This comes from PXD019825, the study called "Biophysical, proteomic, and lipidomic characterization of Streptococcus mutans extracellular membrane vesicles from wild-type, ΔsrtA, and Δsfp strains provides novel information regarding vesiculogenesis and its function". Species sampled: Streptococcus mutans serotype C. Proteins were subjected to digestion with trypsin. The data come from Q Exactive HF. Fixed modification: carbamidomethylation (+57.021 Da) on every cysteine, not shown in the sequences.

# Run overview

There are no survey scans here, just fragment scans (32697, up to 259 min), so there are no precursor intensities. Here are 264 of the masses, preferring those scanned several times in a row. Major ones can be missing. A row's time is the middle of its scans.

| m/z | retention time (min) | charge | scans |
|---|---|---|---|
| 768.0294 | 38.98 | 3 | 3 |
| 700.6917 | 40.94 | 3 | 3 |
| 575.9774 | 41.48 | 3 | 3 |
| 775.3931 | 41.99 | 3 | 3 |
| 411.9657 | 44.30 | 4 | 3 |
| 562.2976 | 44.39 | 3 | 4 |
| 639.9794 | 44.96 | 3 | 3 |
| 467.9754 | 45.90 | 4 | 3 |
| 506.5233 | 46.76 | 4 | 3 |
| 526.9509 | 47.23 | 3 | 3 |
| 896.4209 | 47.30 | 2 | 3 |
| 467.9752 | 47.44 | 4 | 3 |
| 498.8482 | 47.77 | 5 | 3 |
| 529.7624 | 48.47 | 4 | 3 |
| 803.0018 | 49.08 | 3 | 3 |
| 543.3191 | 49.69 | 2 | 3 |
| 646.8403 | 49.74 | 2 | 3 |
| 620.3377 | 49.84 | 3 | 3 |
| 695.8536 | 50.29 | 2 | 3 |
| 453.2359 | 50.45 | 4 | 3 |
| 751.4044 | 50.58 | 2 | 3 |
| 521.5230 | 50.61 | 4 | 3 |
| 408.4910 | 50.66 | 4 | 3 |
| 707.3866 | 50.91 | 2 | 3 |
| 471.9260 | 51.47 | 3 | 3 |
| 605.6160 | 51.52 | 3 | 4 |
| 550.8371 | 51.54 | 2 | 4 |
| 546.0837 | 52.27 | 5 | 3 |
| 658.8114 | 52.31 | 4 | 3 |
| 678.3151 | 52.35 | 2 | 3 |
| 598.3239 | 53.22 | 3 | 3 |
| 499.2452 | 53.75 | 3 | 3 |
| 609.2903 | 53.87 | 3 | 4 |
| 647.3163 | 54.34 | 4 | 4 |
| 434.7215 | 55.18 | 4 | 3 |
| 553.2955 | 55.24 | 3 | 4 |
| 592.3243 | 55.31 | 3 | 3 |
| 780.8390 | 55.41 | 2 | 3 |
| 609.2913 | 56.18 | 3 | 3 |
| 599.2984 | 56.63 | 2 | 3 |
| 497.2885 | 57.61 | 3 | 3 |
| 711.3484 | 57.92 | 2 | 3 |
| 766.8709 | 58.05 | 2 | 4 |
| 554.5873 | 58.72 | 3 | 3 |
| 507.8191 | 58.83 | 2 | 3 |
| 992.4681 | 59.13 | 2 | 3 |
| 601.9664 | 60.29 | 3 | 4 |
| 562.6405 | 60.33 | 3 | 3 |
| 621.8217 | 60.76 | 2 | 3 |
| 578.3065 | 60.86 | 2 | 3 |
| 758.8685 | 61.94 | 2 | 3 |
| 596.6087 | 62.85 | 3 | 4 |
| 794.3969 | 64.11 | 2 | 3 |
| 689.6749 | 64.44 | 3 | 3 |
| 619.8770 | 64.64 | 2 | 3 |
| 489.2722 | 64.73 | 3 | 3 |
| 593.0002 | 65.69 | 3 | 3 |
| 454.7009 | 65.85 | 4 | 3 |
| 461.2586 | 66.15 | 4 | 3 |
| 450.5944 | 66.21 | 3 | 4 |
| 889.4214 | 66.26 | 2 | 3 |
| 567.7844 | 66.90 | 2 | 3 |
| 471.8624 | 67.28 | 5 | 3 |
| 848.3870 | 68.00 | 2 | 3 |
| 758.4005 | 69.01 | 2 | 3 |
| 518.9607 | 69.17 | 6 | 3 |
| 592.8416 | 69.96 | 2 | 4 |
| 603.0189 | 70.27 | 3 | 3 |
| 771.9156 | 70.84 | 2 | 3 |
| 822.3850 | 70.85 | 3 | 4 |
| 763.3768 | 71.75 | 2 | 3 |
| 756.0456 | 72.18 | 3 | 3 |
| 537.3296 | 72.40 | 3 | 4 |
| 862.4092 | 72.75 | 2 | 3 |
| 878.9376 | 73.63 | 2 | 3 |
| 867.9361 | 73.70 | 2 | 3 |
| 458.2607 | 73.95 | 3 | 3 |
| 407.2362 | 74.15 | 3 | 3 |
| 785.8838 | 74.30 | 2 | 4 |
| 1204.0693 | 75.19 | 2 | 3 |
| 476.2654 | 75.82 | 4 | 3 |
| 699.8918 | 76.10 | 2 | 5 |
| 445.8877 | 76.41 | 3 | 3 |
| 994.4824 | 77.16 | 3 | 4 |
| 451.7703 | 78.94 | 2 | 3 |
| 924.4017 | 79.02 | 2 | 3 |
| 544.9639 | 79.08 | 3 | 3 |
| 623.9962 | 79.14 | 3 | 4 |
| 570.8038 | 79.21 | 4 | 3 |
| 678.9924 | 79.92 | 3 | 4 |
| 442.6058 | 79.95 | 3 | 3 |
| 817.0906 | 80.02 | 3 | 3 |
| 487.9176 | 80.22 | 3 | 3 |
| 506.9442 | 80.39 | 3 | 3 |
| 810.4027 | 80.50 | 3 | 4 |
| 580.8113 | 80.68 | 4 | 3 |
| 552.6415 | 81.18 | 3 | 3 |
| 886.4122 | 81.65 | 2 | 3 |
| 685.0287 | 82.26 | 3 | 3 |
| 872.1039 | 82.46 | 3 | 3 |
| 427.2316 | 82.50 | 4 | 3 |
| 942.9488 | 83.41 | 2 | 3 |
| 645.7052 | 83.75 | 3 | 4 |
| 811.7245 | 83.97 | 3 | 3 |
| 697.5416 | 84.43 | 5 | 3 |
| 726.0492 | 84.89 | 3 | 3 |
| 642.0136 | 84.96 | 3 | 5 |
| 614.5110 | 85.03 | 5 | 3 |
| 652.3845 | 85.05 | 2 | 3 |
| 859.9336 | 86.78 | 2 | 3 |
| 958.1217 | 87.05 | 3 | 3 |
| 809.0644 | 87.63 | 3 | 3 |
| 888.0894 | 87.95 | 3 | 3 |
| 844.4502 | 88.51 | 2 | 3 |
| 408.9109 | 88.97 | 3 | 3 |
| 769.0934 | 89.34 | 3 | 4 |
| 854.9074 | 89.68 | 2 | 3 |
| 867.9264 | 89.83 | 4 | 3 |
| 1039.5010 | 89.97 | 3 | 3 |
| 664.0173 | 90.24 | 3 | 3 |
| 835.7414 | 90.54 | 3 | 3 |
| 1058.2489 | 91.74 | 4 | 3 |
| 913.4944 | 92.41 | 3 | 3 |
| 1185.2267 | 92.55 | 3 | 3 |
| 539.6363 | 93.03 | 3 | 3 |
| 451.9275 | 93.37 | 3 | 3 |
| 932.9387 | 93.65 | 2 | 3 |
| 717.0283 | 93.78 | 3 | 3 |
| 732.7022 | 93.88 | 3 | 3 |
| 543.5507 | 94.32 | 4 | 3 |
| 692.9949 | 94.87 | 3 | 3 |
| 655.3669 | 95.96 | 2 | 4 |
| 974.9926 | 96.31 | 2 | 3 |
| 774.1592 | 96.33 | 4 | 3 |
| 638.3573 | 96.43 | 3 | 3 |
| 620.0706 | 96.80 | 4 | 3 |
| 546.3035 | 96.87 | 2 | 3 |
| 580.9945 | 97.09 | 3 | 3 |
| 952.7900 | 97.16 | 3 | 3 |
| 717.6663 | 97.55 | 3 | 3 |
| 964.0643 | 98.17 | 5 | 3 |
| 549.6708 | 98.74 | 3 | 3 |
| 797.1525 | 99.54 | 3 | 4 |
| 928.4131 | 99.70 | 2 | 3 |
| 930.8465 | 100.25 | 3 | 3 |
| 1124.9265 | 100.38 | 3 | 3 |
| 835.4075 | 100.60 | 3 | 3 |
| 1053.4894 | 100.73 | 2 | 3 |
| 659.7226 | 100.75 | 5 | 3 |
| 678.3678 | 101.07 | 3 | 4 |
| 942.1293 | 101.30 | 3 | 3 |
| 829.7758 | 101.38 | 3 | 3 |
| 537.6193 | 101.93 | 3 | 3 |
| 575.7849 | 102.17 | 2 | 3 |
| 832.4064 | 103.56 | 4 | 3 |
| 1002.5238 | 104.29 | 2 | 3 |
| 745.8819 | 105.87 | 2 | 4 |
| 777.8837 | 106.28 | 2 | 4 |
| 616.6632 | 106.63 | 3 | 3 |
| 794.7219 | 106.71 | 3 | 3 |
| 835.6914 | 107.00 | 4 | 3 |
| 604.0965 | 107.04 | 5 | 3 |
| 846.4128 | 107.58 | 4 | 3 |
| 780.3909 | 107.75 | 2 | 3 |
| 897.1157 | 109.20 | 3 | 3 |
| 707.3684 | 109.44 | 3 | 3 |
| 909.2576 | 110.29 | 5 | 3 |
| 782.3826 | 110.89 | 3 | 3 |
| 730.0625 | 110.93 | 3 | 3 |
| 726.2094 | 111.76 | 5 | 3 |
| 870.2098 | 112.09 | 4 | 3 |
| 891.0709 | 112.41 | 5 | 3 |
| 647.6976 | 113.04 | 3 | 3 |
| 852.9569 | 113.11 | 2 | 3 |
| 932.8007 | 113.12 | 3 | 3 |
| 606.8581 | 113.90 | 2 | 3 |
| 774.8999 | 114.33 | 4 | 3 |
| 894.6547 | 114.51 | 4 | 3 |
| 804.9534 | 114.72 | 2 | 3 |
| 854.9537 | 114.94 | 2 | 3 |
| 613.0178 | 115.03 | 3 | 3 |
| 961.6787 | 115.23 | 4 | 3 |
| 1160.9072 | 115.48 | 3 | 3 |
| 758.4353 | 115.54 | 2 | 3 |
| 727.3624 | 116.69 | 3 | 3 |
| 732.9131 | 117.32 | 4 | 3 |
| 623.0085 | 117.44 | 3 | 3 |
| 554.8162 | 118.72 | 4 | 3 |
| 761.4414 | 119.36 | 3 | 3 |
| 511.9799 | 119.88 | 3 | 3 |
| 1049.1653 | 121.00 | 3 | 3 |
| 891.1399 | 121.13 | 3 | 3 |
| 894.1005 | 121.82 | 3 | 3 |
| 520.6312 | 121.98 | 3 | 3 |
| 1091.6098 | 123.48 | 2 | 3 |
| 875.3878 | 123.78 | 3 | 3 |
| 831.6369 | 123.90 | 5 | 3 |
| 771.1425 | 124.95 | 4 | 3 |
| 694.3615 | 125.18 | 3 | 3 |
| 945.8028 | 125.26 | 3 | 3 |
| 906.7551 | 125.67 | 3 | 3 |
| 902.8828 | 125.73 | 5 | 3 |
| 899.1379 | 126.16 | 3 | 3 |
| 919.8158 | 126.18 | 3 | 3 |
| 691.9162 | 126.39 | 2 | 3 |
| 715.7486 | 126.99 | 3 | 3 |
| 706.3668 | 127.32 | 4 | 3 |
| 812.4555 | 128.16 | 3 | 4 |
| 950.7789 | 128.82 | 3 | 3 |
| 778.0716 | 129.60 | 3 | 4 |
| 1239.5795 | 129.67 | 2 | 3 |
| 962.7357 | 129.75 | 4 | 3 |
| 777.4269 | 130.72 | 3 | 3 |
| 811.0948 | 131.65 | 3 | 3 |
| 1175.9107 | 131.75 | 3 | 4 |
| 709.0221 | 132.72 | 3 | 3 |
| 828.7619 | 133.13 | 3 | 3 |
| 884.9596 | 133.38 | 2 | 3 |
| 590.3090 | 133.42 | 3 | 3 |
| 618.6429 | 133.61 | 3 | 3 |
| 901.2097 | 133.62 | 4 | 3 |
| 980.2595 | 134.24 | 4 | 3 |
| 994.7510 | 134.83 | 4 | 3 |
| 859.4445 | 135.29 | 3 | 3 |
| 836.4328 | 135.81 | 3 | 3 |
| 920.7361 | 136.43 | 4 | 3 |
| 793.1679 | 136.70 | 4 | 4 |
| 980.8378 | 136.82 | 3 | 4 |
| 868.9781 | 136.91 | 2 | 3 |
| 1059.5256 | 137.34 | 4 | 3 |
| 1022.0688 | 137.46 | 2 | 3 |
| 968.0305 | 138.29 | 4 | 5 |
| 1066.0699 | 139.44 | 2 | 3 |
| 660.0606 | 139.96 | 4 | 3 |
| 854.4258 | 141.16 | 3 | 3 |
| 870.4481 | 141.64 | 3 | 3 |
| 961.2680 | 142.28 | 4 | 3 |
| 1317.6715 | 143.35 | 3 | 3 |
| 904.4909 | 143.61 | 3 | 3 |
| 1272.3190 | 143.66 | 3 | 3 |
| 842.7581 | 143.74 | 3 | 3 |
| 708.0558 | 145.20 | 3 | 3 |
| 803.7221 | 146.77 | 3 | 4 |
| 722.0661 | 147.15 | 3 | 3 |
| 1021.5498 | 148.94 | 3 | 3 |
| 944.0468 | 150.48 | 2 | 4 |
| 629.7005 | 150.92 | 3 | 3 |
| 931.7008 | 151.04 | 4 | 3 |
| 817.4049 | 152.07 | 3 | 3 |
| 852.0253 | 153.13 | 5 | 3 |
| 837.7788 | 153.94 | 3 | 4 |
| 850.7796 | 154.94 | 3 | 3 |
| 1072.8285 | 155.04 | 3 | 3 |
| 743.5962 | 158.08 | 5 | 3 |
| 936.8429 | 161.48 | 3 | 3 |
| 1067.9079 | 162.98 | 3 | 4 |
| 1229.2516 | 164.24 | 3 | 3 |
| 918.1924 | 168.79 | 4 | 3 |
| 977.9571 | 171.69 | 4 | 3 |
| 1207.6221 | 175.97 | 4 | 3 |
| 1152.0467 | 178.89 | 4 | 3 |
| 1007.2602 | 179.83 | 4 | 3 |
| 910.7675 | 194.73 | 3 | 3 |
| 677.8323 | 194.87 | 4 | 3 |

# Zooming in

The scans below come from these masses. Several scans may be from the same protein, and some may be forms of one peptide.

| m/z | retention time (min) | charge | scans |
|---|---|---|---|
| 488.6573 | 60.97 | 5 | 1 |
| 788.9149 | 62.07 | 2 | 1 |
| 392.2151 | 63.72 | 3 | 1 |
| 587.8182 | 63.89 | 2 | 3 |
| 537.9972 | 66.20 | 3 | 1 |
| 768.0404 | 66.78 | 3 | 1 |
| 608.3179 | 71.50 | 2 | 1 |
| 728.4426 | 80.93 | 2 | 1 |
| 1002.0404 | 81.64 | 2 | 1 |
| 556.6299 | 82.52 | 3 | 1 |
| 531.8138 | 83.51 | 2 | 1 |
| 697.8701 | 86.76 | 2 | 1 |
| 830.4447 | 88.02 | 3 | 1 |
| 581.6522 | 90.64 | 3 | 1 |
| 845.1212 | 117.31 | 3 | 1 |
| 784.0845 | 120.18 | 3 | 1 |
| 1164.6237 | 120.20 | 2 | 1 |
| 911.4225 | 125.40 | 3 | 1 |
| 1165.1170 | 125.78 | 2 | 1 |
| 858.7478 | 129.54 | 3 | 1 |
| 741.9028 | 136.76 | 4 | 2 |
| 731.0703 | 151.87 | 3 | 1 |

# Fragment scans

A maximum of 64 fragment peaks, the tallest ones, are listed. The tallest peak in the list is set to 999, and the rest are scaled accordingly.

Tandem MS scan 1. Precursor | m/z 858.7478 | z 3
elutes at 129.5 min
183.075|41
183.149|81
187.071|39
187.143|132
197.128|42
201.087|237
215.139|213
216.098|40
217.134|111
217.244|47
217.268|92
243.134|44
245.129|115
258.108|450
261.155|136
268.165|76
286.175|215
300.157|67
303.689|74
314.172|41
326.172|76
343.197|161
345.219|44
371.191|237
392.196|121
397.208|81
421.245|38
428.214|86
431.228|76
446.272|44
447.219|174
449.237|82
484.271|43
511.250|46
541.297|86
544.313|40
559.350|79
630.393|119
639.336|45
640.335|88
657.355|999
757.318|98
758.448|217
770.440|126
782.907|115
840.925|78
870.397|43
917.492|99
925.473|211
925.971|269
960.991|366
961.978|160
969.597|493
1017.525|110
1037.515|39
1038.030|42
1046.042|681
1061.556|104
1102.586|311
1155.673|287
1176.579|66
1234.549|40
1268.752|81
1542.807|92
Best hit: EALPFFYSDLNTDGSFIPLGENK [strong, 90%]
From: Probable DNA-directed RNA polymerase subunit delta (rpoE, Q8DWG2)
Peak annotations:
183.075  b2-H2O
201.087  b2
261.155  y2
268.165  internal-PLG
286.175  a3
300.157  internal-LGE
314.172  b3
392.196  internal-PFF
397.208  internal-PLGE
447.219  y4
511.250  internal-PLGEN
640.335  y6-NH3
657.355  y6
757.318  internal-PFFYSD
770.440  y7
1061.556  y10
1176.579  y11

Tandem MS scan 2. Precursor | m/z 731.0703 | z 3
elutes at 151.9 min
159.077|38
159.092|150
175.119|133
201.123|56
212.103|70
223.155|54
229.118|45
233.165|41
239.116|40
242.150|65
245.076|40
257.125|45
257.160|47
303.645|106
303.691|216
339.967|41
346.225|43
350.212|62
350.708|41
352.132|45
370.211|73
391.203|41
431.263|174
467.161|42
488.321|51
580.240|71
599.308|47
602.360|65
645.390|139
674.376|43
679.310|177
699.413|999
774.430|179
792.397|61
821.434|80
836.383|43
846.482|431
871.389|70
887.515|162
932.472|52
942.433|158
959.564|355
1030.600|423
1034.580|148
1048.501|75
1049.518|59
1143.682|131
Best hit: LDMGYVLQQIALFPNLTVR [very strong, 99%]
From: ABC-type quaternary amine transporter (IGS65_002770, A0AAX1K4H2)
Peak annotations:
175.119  y1
201.123  a2
212.103  internal-PN
229.118  b2
242.150  internal-LQ
257.125  internal-QQ
257.160  y2-NH3
350.212  y6(2+)
352.132  internal-MGY
370.211  internal-LQQ
467.161  internal-DMGY
488.321  y4
580.240  b5
602.360  y5
679.310  b6
699.413  y6
792.397  b7
846.482  y7
959.564  y8
1030.600  y9
1048.501  b9
1143.682  y10

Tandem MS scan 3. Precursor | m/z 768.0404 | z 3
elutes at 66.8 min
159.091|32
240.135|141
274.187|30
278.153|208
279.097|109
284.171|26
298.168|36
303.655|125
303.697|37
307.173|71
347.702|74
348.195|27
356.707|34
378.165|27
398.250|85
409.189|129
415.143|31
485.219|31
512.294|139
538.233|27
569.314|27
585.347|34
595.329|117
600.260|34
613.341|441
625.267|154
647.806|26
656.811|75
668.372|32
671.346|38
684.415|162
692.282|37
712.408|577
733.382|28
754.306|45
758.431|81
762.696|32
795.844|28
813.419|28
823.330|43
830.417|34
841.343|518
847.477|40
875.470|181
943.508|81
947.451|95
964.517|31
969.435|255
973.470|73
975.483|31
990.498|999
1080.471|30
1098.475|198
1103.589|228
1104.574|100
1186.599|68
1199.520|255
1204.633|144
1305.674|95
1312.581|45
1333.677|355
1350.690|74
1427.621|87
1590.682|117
Best hit: RAGINTVYDLTEKSESEMMK [very strong, 99%]
From: DNA-directed RNA polymerase subunit alpha (rpoA, Q8DS36)
Peak annotations:
278.153  y2
279.097  internal-YD
298.168  b6-H2O(2+)
307.173  b6(2+)
347.702  b7-H2O(2+)
348.195  b7-NH3(2+)
356.707  b7(2+)
378.165  internal-VYD
398.250  b4
409.189  y3
485.219  y8(2+)
512.294  b5
538.233  y4
585.347  a6
595.329  b6-H2O
600.260  y10(2+)
613.341  b6
625.267  y5
647.806  y11-H2O(2+)
656.811  y11(2+)
684.415  a7
712.408  b7
754.306  y6
795.844  y13(2+)
823.330  y7-H2O
830.417  b15-H2O(2+)
841.343  y7
847.477  a8
875.470  b8
947.451  b17(2+)
969.435  y8
973.470  b9-NH3
990.498  b9
1080.471  y9-H2O
1098.475  y9
1103.589  b10
1186.599  b11-H2O
1199.520  y10
1204.633  b11
1305.674  a12
1333.677  b12
1427.621  y12
1590.682  y13

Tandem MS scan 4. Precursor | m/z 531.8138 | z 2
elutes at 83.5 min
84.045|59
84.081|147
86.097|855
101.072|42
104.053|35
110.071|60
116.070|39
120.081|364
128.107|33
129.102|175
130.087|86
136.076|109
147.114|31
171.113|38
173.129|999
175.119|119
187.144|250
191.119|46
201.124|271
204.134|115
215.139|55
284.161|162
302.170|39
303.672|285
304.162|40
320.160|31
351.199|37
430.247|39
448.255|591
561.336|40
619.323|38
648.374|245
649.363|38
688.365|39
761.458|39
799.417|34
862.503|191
Best hit: SITISLPFGK [very strong, 99%]
From: HlyD family secretion protein (IGS65_004025, A0AAX1K563)
Peak annotations:
84.081  imm(K-NH3)
86.097  imm(L/I)
120.081  imm(F)
129.102  y1-H2O
130.087  y1-NH3
147.114  y1
173.129  a2
187.144  internal-IT-CO
201.124  b2
204.134  y2
215.139  internal-IT
284.161  b3-H2O
302.170  b3
351.199  y3
430.247  y4-H2O
448.255  y4
561.336  y5
648.374  y6
761.458  y7
862.503  y8

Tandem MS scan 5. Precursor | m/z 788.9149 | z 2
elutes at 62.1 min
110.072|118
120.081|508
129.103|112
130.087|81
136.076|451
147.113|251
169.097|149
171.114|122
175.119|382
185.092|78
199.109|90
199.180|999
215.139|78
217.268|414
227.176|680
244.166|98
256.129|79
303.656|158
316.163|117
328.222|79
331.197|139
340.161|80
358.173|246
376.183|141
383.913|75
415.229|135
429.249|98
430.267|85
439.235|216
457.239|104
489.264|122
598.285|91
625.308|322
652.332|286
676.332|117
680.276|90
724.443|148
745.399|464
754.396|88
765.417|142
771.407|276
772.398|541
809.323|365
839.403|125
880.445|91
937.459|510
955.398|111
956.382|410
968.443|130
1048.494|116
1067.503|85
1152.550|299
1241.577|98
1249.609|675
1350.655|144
Best hit: LITPSQGDIYLNDK [very strong, 99%]
From: ABC-type quaternary amine transporter (IGS65_002770, A0AAX1K4H2)
Peak annotations:
129.103  y1-H2O
130.087  y1-NH3
136.076  imm(Y)
147.113  y1
171.114  internal-TP-CO
185.092  internal-PS
199.109  internal-TP
199.180  a2
215.139  internal-IT
227.176  b2
328.222  b3
358.173  y3-H2O
376.183  y3
489.264  y4
598.285  internal-PSQGDI
625.308  y11(2+)
652.332  y5
765.417  y6
880.445  y7
937.459  y8
1048.494  y9-NH3
1152.550  y10
1249.609  y11
1350.655  y12

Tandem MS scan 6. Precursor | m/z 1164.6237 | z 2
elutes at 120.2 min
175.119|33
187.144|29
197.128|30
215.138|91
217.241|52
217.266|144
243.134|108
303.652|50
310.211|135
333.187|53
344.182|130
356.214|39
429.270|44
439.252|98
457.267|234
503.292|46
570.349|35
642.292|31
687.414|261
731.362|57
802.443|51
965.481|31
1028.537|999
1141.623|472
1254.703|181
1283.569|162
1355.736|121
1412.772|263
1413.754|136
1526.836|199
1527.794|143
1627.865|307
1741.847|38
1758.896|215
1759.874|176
Best hit: LTIEIMTNGTIIPEDALGLSAR [very strong, 99%]
From: DNA-directed RNA polymerase subunit alpha (rpoA, Q8DS36)
Peak annotations:
175.119  y1
187.144  a2
197.128  b2-H2O
215.138  b2
243.134  internal-IE
310.211  b3-H2O
333.187  y3
344.182  internal-TIE
429.270  a4
439.252  b4-H2O
457.267  b4
503.292  y5
570.349  b5
687.414  y7
802.443  b7
1028.537  y10
1141.623  y11
1254.703  y12
1412.772  y14
1627.865  y16
1758.896  y17

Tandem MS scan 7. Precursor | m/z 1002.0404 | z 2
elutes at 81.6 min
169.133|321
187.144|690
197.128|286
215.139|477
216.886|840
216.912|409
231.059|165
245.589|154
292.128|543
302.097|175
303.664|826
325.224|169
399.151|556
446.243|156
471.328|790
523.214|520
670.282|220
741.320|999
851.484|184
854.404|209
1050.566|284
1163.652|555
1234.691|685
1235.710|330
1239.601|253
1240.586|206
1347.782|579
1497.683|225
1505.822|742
Best hit: DDAPVGTLAIDSIYTPVKK [strong, 90%]
From: DNA-directed RNA polymerase subunit alpha (rpoA, Q8DS36)
Peak annotations:
231.059  b2
302.097  b3
399.151  b4
471.328  y4
851.484  y16(2+)
1050.566  y9
1163.652  y10
1234.691  y11
1347.782  y12
1505.822  y14

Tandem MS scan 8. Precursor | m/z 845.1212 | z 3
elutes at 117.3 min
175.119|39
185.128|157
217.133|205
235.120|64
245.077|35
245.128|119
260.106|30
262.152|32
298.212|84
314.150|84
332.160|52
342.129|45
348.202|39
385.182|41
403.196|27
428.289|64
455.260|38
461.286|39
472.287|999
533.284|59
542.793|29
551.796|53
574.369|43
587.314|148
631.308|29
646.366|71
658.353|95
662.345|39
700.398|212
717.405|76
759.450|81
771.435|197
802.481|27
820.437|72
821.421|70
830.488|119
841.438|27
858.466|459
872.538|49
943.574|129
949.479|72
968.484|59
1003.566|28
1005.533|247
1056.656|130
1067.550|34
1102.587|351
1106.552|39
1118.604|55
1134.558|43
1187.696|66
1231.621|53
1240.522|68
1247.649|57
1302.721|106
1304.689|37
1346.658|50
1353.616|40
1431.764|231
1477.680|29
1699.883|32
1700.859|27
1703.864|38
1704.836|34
Best hit: AIIANPHILLMDEPFSALDPISR [very strong, 99%]
From: ABC-type quaternary amine transporter (IGS65_002770, A0AAX1K4H2)
Peak annotations:
175.119  y1
185.128  b2
217.133  internal-PF-CO
235.120  internal-PH
245.077  internal-DE
245.128  internal-PF
262.152  y2
298.212  b3
314.150  internal-PFS-H2O
332.160  internal-PFS
342.129  internal-DEP
348.202  internal-PHI
403.196  internal-PFSA
455.260  y4-NH3
461.286  internal-PHIL
472.287  y4
542.793  y10-H2O(2+)
551.796  y10(2+)
574.369  internal-PHILL
587.314  y5
631.308  internal-PFSALD
700.398  y6
717.405  b7
771.435  y7
830.488  b8
841.438  y8-NH3
858.466  y8
943.574  b9
1005.533  y9
1056.656  b10
1102.587  y10
1187.696  b11
1231.621  y11
1302.721  b12
1346.658  y12
1431.764  b13
1703.864  y15

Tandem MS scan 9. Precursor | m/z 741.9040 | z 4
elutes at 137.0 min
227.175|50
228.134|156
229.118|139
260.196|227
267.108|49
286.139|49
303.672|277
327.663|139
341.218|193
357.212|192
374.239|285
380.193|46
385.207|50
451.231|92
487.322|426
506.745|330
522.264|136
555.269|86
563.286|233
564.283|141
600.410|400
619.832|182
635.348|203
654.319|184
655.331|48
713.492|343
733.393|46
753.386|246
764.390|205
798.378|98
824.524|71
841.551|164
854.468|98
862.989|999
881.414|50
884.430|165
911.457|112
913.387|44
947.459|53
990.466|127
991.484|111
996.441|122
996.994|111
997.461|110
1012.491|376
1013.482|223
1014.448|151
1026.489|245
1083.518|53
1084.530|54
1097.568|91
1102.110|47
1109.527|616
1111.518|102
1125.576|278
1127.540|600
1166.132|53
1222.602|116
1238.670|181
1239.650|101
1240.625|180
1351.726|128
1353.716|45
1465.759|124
Best hit: IDGVLHEFDTIPGVREDVMQIILNIK [very strong, 99%]
From: DNA-directed RNA polymerase subunit alpha (rpoA, Q8DS36)
Peak annotations:
227.175  internal-II
228.134  internal-LN
229.118  b2
260.196  y2
267.108  internal-HE
286.139  b3
341.218  internal-ILN
357.212  y3-NH3
374.239  y3
380.193  internal-LHE
385.207  b4
487.322  y4
555.269  b10-H2O(2+)
600.410  y5
635.348  b6
654.319  internal-PGVRED
713.492  y6
764.390  b7
824.524  y7-NH3
841.551  y7
854.468  y15-NH3(2+)
862.989  y15(2+)
911.457  b8
947.459  b17(2+)
996.994  b18(2+)
1026.489  b9
1109.527  b10-H2O
1127.540  b10
1222.602  b11-H2O
1239.650  b22(2+)
1240.625  b11

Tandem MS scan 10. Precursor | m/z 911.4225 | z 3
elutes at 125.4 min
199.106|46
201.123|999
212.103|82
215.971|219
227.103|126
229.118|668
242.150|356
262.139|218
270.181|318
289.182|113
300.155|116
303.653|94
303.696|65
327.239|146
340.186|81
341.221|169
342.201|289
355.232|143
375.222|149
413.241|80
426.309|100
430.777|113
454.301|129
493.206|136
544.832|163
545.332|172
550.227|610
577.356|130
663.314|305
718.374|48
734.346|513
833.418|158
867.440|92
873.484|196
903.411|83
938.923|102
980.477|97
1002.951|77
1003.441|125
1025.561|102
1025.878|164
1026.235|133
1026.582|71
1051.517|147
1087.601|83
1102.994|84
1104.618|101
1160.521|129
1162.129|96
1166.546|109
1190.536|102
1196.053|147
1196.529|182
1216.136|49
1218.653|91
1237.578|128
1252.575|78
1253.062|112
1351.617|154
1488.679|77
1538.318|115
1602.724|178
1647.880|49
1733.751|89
Best hit: none found
Seems to contain ions of: AIGLVIPELNGKLDGAAQRVPVPTGSVTELVAVLDK (4+), giving b3 242.150, y2 262.139, b4 355.232, y3 375.222, b5 454.301, y5 545.332

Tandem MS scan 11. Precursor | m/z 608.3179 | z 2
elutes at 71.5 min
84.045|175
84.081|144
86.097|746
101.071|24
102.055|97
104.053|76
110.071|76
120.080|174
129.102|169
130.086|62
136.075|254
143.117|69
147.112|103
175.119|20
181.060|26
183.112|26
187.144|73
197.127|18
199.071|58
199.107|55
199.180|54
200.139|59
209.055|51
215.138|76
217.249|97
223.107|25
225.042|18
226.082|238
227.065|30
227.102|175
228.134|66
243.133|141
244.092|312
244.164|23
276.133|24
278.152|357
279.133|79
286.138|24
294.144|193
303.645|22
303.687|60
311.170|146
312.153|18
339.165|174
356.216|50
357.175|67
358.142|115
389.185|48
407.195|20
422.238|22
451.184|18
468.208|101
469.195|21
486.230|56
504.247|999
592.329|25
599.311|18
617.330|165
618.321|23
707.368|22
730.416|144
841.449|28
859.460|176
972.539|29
Best hit: ENIELIPEMK [very strong, 99%]
From: ABC-type quaternary amine transporter (IGS65_002770, A0AAX1K4H2)
Peak annotations:
84.045  imm(E-H2O)
84.081  imm(K-NH3)
86.097  imm(L/I)
102.055  a1
104.053  imm(M)
129.102  y1-H2O
130.086  y1-NH3
147.112  y1
199.107  internal-PE-CO
200.139  internal-NI-CO
215.138  internal-IE-CO
226.082  b2-H2O
227.065  b2-NH3
227.102  internal-PE
228.134  internal-NI
243.133  internal-IE
244.092  b2
278.152  y2
339.165  b3-H2O
356.216  internal-IEL
357.175  b3
358.142  internal-PEM
389.185  y3-H2O
407.195  y3
468.208  b4-H2O
469.195  b4-NH3
504.247  y4
617.330  y5
730.416  y6
841.449  y7-H2O
859.460  y7
972.539  y8

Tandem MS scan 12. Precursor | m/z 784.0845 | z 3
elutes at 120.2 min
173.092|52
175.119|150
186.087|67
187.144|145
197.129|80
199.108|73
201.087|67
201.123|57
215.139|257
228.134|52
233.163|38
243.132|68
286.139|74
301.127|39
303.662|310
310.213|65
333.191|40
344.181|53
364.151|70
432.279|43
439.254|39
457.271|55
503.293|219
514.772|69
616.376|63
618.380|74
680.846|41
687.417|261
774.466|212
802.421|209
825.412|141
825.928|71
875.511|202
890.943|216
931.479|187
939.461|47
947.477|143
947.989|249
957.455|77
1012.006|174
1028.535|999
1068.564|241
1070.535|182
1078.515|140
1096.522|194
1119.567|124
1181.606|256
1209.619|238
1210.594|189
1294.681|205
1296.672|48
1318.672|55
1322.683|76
Best hit: no peptide assigned

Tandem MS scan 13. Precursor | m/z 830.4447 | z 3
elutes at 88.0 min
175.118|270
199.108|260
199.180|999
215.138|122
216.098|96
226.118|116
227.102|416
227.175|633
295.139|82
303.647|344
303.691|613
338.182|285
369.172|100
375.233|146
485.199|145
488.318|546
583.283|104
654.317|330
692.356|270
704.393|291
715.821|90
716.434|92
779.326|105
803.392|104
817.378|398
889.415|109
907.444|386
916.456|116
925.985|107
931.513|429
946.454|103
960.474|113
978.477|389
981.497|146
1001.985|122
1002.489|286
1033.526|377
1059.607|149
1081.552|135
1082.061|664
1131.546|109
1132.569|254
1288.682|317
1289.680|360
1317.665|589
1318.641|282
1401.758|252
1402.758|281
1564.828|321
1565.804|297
Relative to scan 5, the neutral mass is about 912.50 Da heavier. Recurring here: scan 5's b2. Moved by the same mass, divided by the ion's charge: that scan's y1 to 1059.607 (y9 here), y3 to 1288.682 (y11 here), y4 to 1401.758 (y12 here), y5 to 1564.828 (y13 here), y11(2+) to 1081.552 (y19(2+) here).
Best hit: LITPSQGDIYLNDKNITDISLR [very strong, 99%]
From: ABC-type quaternary amine transporter (IGS65_002770, A0AAX1K4H2)
Peak annotations:
175.118  y1
199.180  a2
227.175  b2
375.233  y3
485.199  internal-PSQGD
488.318  y4
704.393  y6
931.513  y8
1059.607  y9
1081.552  y19(2+)
1288.682  y11
1289.680  y11 M+1
1401.758  y12
1402.758  y12 M+1
1564.828  y13

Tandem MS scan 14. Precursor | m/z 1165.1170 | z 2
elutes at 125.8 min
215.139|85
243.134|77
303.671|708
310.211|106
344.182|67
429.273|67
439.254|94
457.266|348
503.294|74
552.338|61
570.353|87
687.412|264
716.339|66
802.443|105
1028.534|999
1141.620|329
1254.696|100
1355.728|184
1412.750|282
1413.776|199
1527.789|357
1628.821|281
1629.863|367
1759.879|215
Relative to scan 6, this peptide measures about 0.99 Da heavier. Shared peaks include scan 6's b5, b7, y5, y7, y10, y11, y12 and y14. Moved by the same mass: that scan's y16 to 1628.821, y17 to 1759.879.
Best hit: LTIEIMTN(+0.98)GTIIPEDALGLSAR [strong, 95%]
From: DNA-directed RNA polymerase subunit alpha (rpoA, Q8DS36)
Peak annotations:
215.139  b2
243.134  internal-IE
310.211  b3-H2O
344.182  internal-TIE
439.254  b4-H2O
457.266  b4
503.294  y5
552.338  b5-H2O
570.353  b5
687.412  y7
802.443  b7
1028.534  y10
1141.620  y11
1254.696  y12
1355.728  y13
1412.750  y14
1527.789  b14
1628.821  y16
1759.879  y17

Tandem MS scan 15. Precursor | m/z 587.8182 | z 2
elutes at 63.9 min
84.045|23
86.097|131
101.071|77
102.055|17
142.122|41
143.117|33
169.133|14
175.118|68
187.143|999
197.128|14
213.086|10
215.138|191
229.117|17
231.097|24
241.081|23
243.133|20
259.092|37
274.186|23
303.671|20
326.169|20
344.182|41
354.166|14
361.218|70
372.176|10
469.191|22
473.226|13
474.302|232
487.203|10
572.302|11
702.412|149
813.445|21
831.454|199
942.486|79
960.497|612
Best hit: TIEELDLSVR [very strong, 99%]
From: DNA-directed RNA polymerase subunit alpha (rpoA, Q8DS36)
Peak annotations:
84.045  imm(E-H2O)
86.097  imm(L/I)
102.055  imm(E)
175.118  y1
187.143  a2
197.128  b2-H2O
215.138  b2
229.117  internal-LD
231.097  internal-EE-CO
241.081  internal-EE-H2O
243.133  internal-IE
259.092  internal-EE
274.186  y2
326.169  b3-H2O
344.182  b3
354.166  internal-IEE-H2O
361.218  y3
372.176  internal-IEE
473.226  b4
474.302  y4
487.203  internal-EELD
572.302  y5-NH3
702.412  y6
813.445  y7-H2O
831.454  y7
942.486  y8-H2O
960.497  y8

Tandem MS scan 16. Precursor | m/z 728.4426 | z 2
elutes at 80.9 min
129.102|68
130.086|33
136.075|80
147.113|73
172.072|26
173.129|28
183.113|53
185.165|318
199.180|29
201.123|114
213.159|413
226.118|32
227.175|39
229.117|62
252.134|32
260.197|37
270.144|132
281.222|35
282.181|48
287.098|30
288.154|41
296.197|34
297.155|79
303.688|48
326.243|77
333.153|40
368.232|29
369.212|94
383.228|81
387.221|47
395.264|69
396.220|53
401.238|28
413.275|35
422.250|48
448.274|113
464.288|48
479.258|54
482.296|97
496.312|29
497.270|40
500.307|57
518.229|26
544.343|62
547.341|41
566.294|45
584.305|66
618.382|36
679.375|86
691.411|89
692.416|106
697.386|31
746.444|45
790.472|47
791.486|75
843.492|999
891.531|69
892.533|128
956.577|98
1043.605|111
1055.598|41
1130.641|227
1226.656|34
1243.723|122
Best hit: VLLSSLPGAAVTSIK [very strong, 99%]
From: DNA-directed RNA polymerase subunit alpha (rpoA, Q8DS36)
Peak annotations:
129.102  y1-H2O
130.086  y1-NH3
147.113  y1
173.129  internal-LS-CO
183.113  internal-LS-H2O
185.165  a2
199.180  internal-LL-CO
201.123  internal-LS
213.159  b2
226.118  internal-PGA
227.175  internal-LL
260.197  y2
270.144  internal-LSS-H2O
288.154  internal-LSS
297.155  internal-PGAA
326.243  b3
395.264  b4-H2O
401.238  internal-LLSS
413.275  b4
422.250  y9(2+)
448.274  y4
482.296  b5-H2O
497.270  internal-PGAAVT
500.307  b5
547.341  y5
618.382  y6
746.444  y8
843.492  y9
891.531  b10-H2O
956.577  y10
1043.605  y11
1130.641  y12
1243.723  y13

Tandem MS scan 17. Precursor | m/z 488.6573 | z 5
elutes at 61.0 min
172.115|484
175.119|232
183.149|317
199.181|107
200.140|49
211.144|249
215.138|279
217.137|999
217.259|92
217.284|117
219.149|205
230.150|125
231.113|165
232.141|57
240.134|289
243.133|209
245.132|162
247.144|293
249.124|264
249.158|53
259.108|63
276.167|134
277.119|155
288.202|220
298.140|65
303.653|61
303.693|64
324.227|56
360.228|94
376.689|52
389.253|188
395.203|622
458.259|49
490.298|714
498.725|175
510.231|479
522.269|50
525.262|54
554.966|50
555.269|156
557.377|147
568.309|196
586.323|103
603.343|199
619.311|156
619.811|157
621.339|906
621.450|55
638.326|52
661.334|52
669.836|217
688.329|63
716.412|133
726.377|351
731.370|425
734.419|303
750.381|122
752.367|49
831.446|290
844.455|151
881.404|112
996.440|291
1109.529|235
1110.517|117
Best hit: MIEFEKPIITKIDENKDYGR [very strong, 99%]
From: DNA-directed RNA polymerase subunit alpha (rpoA, Q8DS36)
Peak annotations:
175.119  y1
217.137  a2
232.141  y2
245.132  b2
324.227  internal-PII
376.689  y6(2+)
395.203  y3
458.259  internal-TKID
498.725  y8(2+)
510.231  y4
555.269  y9(2+)
619.311  y10(2+)
619.811  y10(2+) M+1
638.326  y5
669.836  y11(2+)
726.377  y12(2+)
752.367  y6
831.446  y14(2+)
844.455  b14(2+)
881.404  y7
996.440  y8
1109.529  y9

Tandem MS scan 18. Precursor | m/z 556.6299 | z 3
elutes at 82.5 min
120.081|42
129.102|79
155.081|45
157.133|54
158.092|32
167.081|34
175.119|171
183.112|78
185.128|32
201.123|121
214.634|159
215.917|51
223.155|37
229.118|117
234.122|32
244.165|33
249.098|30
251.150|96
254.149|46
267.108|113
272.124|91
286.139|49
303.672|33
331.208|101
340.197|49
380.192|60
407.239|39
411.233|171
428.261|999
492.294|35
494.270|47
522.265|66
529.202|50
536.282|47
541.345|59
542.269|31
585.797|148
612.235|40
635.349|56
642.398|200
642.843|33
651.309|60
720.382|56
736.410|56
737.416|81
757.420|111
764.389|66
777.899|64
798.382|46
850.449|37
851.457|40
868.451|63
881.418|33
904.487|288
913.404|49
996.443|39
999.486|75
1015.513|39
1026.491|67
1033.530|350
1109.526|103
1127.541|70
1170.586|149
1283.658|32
Compared with scan 9, the neutral mass is about 1296.72 Da lighter. Recurring here: that scan's b2, b3, b6, b7, b9 and b10. Shifted by that mass, divided by the ion's charge: that scan's y15(2+) to 214.634 (y4(2+) here).
Best hit: IDGVLHEFDTIPGVR [very strong, 99%]
From: DNA-directed RNA polymerase subunit alpha (rpoA, Q8DS36)
Peak annotations:
120.081  imm(F)
155.081  internal-PG
158.092  y1-NH3
175.119  y1
201.123  a2
214.634  y4(2+)
223.155  internal-LH-CO
229.118  b2
249.098  internal-HE-H2O
251.150  internal-LH
254.149  internal-PGV
267.108  internal-HE
272.124  internal-DGV
286.139  b3
331.208  y3
380.192  internal-LHE
407.239  internal-GVLH
411.233  y4-NH3
428.261  y4
529.202  internal-HEFD
541.345  y5
585.797  y10(2+)
635.349  b6
642.398  y6
720.382  y13(2+)
757.420  y7
764.389  b7
777.899  y14(2+)
904.487  y8
1015.513  y9-H2O
1026.491  b9
1033.530  y9
1109.526  b10-H2O
1127.541  b10
1170.586  y10

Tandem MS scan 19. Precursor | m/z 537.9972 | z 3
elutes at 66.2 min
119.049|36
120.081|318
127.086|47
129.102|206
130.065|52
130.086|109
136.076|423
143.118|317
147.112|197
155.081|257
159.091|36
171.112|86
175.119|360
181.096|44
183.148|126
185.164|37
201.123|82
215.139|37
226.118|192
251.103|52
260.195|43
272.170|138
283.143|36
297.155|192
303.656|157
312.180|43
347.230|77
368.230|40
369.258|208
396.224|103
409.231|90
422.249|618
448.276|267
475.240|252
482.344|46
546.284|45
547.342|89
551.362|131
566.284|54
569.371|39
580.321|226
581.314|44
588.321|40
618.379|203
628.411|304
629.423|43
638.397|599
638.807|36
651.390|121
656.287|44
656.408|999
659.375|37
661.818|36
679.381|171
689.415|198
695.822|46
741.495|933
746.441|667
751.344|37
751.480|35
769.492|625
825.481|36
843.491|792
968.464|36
Relative to scan 16, the neutral mass is about 156.10 Da heavier. Recurring here: that scan's y1, y2, y4, y5, y6, y8, y9 and y9(2+). Moved by the same mass: scan 16's b2 to 369.258 (b3 here), b3 to 482.344 (b4 here), b4 to 569.371 (b5 here), b5 to 656.408 (b6 here).
Best hit: RVLLSSLPGAAVTSIK [very strong, 99%]
From: DNA-directed RNA polymerase subunit alpha (rpoA, Q8DS36)
Peak annotations:
120.081  b2-NH3(2+)
127.086  internal-PG-CO
129.102  y1-H2O
130.086  y1-NH3
143.118  internal-AV-CO
147.112  y1
155.081  internal-PG
171.112  internal-AV
201.123  internal-LS
226.118  internal-PGA
260.195  y2
297.155  internal-PGAA
347.230  y3
369.258  b3
396.224  internal-PGAAV
422.249  y9(2+)
448.276  y4
482.344  b4
547.342  y5
551.362  b5-H2O
569.371  b5
618.379  y6
628.411  a6
638.397  b6-H2O
656.408  b6
689.415  y7
741.495  a7
746.441  y8
751.480  b7-H2O
769.492  b7
825.481  y9-H2O
843.491  y9

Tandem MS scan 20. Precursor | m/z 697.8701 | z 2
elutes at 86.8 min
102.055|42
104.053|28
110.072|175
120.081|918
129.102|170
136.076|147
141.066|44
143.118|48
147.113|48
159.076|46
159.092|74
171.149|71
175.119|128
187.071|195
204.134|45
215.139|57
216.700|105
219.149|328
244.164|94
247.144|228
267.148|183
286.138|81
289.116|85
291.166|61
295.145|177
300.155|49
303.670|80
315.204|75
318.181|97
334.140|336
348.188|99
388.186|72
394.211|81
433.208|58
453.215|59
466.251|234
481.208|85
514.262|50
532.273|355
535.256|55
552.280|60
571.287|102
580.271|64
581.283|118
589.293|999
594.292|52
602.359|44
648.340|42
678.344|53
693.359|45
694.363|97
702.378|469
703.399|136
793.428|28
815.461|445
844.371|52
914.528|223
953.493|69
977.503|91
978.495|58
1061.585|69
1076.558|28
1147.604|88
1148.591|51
Best hit: GEFFVLIGPSGSGK [very strong, 99%]
From: ABC-type quaternary amine transporter (IGS65_002770, A0AAX1K4H2)
Peak annotations:
102.055  imm(E)
120.081  imm(F)
129.102  y1-H2O
147.113  y1
159.076  a2
187.071  b2
204.134  y2
219.149  internal-FV-CO
247.144  internal-FV
267.148  internal-FF-CO
289.116  internal-SGSG
291.166  y3
295.145  internal-FF
334.140  b3
348.188  y4
394.211  internal-FFV
453.215  a4
481.208  b4
514.262  y6-H2O
532.273  y6
552.280  a5
571.287  y7-H2O
580.271  b5
589.293  y7
693.359  b6
702.378  y8
815.461  y9
914.528  y10

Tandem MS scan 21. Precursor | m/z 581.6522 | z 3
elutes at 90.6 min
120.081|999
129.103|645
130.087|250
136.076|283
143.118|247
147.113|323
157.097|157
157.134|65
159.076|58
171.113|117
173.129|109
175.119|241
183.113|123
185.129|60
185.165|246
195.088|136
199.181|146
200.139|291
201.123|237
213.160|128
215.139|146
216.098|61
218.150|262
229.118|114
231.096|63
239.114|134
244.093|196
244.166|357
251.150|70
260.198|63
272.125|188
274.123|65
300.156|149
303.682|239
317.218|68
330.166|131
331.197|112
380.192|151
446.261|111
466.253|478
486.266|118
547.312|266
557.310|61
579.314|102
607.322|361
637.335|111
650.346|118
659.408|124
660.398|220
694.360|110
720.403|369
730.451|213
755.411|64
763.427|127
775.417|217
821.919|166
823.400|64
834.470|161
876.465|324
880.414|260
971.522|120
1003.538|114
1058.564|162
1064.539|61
Best hit: IEHLNLFTDLTEVAK [very strong, 99%]
From: DNA-directed RNA polymerase subunit alpha (rpoA, Q8DS36)
Peak annotations:
120.081  imm(F)
129.103  y1-H2O
130.087  y1-NH3
147.113  y1
200.139  y2-H2O
201.123  y2-NH3
215.139  a2
218.150  y2
300.156  internal-EVA
317.218  y3
330.166  internal-TDL
380.192  b3
446.261  y4
547.312  y5
607.322  b5
660.398  y6
720.403  b6
775.417  y7
876.465  y8

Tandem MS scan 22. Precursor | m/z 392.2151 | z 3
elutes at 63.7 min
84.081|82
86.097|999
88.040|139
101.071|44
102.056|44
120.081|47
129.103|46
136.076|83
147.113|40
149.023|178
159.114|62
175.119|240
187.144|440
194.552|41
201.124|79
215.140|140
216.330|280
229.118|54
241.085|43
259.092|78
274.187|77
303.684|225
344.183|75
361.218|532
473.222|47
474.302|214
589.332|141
Same neutral mass as scan 15, at another charge and at about the same time. Recurring here: that scan's b2, b3, b4, y1, y2, y3 and y4.
Best hit: TIEELDLSVR [very strong, 99%]
From: DNA-directed RNA polymerase subunit alpha (rpoA, Q8DS36)
Peak annotations:
86.097  imm(L/I)
88.040  imm(D)
102.056  imm(E)
175.119  y1
187.144  a2
201.124  internal-LS
215.140  b2
229.118  internal-LD
259.092  internal-EE
274.187  y2
344.183  b3
361.218  y3
473.222  b4
474.302  y4
589.332  y5

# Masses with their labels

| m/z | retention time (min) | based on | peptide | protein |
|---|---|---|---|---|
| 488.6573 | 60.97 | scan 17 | MIEFEKPIITKIDENKDYGR | rpoA |
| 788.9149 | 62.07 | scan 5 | LITPSQGDIYLNDK | ABC-type quaternary amine transporter (A0AAX1K4H2) |
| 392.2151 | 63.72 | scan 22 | TIEELDLSVR | rpoA |
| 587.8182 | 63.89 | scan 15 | TIEELDLSVR | rpoA |
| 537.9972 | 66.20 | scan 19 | RVLLSSLPGAAVTSIK | rpoA |
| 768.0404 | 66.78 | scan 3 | RAGINTVYDLTEKSESEMMK | rpoA |
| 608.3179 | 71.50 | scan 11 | ENIELIPEMK | ABC-type quaternary amine transporter (A0AAX1K4H2) |
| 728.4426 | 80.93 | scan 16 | VLLSSLPGAAVTSIK | rpoA |
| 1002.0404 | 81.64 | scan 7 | DDAPVGTLAIDSIYTPVKK | rpoA |
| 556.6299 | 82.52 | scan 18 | IDGVLHEFDTIPGVR | rpoA |
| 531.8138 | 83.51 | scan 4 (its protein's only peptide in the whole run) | SITISLPFGK | HlyD family secretion protein (A0AAX1K563) (rests on one peptide) |
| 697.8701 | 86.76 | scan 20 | GEFFVLIGPSGSGK | ABC-type quaternary amine transporter (A0AAX1K4H2) |
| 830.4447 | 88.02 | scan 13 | LITPSQGDIYLNDKNITDISLR | ABC-type quaternary amine transporter (A0AAX1K4H2) |
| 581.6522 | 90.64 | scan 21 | IEHLNLFTDLTEVAK | rpoA |
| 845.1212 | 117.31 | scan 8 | AIIANPHILLMDEPFSALDPISR | ABC-type quaternary amine transporter (A0AAX1K4H2) |
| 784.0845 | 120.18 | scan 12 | unknown | - |
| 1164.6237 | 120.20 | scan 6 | LTIEIMTNGTIIPEDALGLSAR | rpoA |
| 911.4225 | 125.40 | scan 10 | unknown | - |
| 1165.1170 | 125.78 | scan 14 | LTIEIMTN(+0.98)GTIIPEDALGLSAR | rpoA |
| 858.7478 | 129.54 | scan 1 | EALPFFYSDLNTDGSFIPLGENK | rpoE |
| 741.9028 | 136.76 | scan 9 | IDGVLHEFDTIPGVREDVMQIILNIK | rpoA |
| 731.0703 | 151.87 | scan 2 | LDMGYVLQQIALFPNLTVR | ABC-type quaternary amine transporter (A0AAX1K4H2) |

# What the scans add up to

- Scans 2, 5, 8, 11, 13 and 20: 6 peptides of ABC-type quaternary amine transporter (IGS65_002770, A0AAX1K4H2). These scans cover residues 27-40, 50-71, 75-103 and 149-171 of its 240 residues.
- Scans 3, 6, 7, 9, 14, 15, 16, 17, 18, 19, 21 and 22: 10 peptides of DNA-directed RNA polymerase subunit alpha (rpoA, Q8DS36). These scans cover residues 1-20, 40-81, 155-173, 192-213, 216-230, 250-259 and 266-285 of its 312 residues.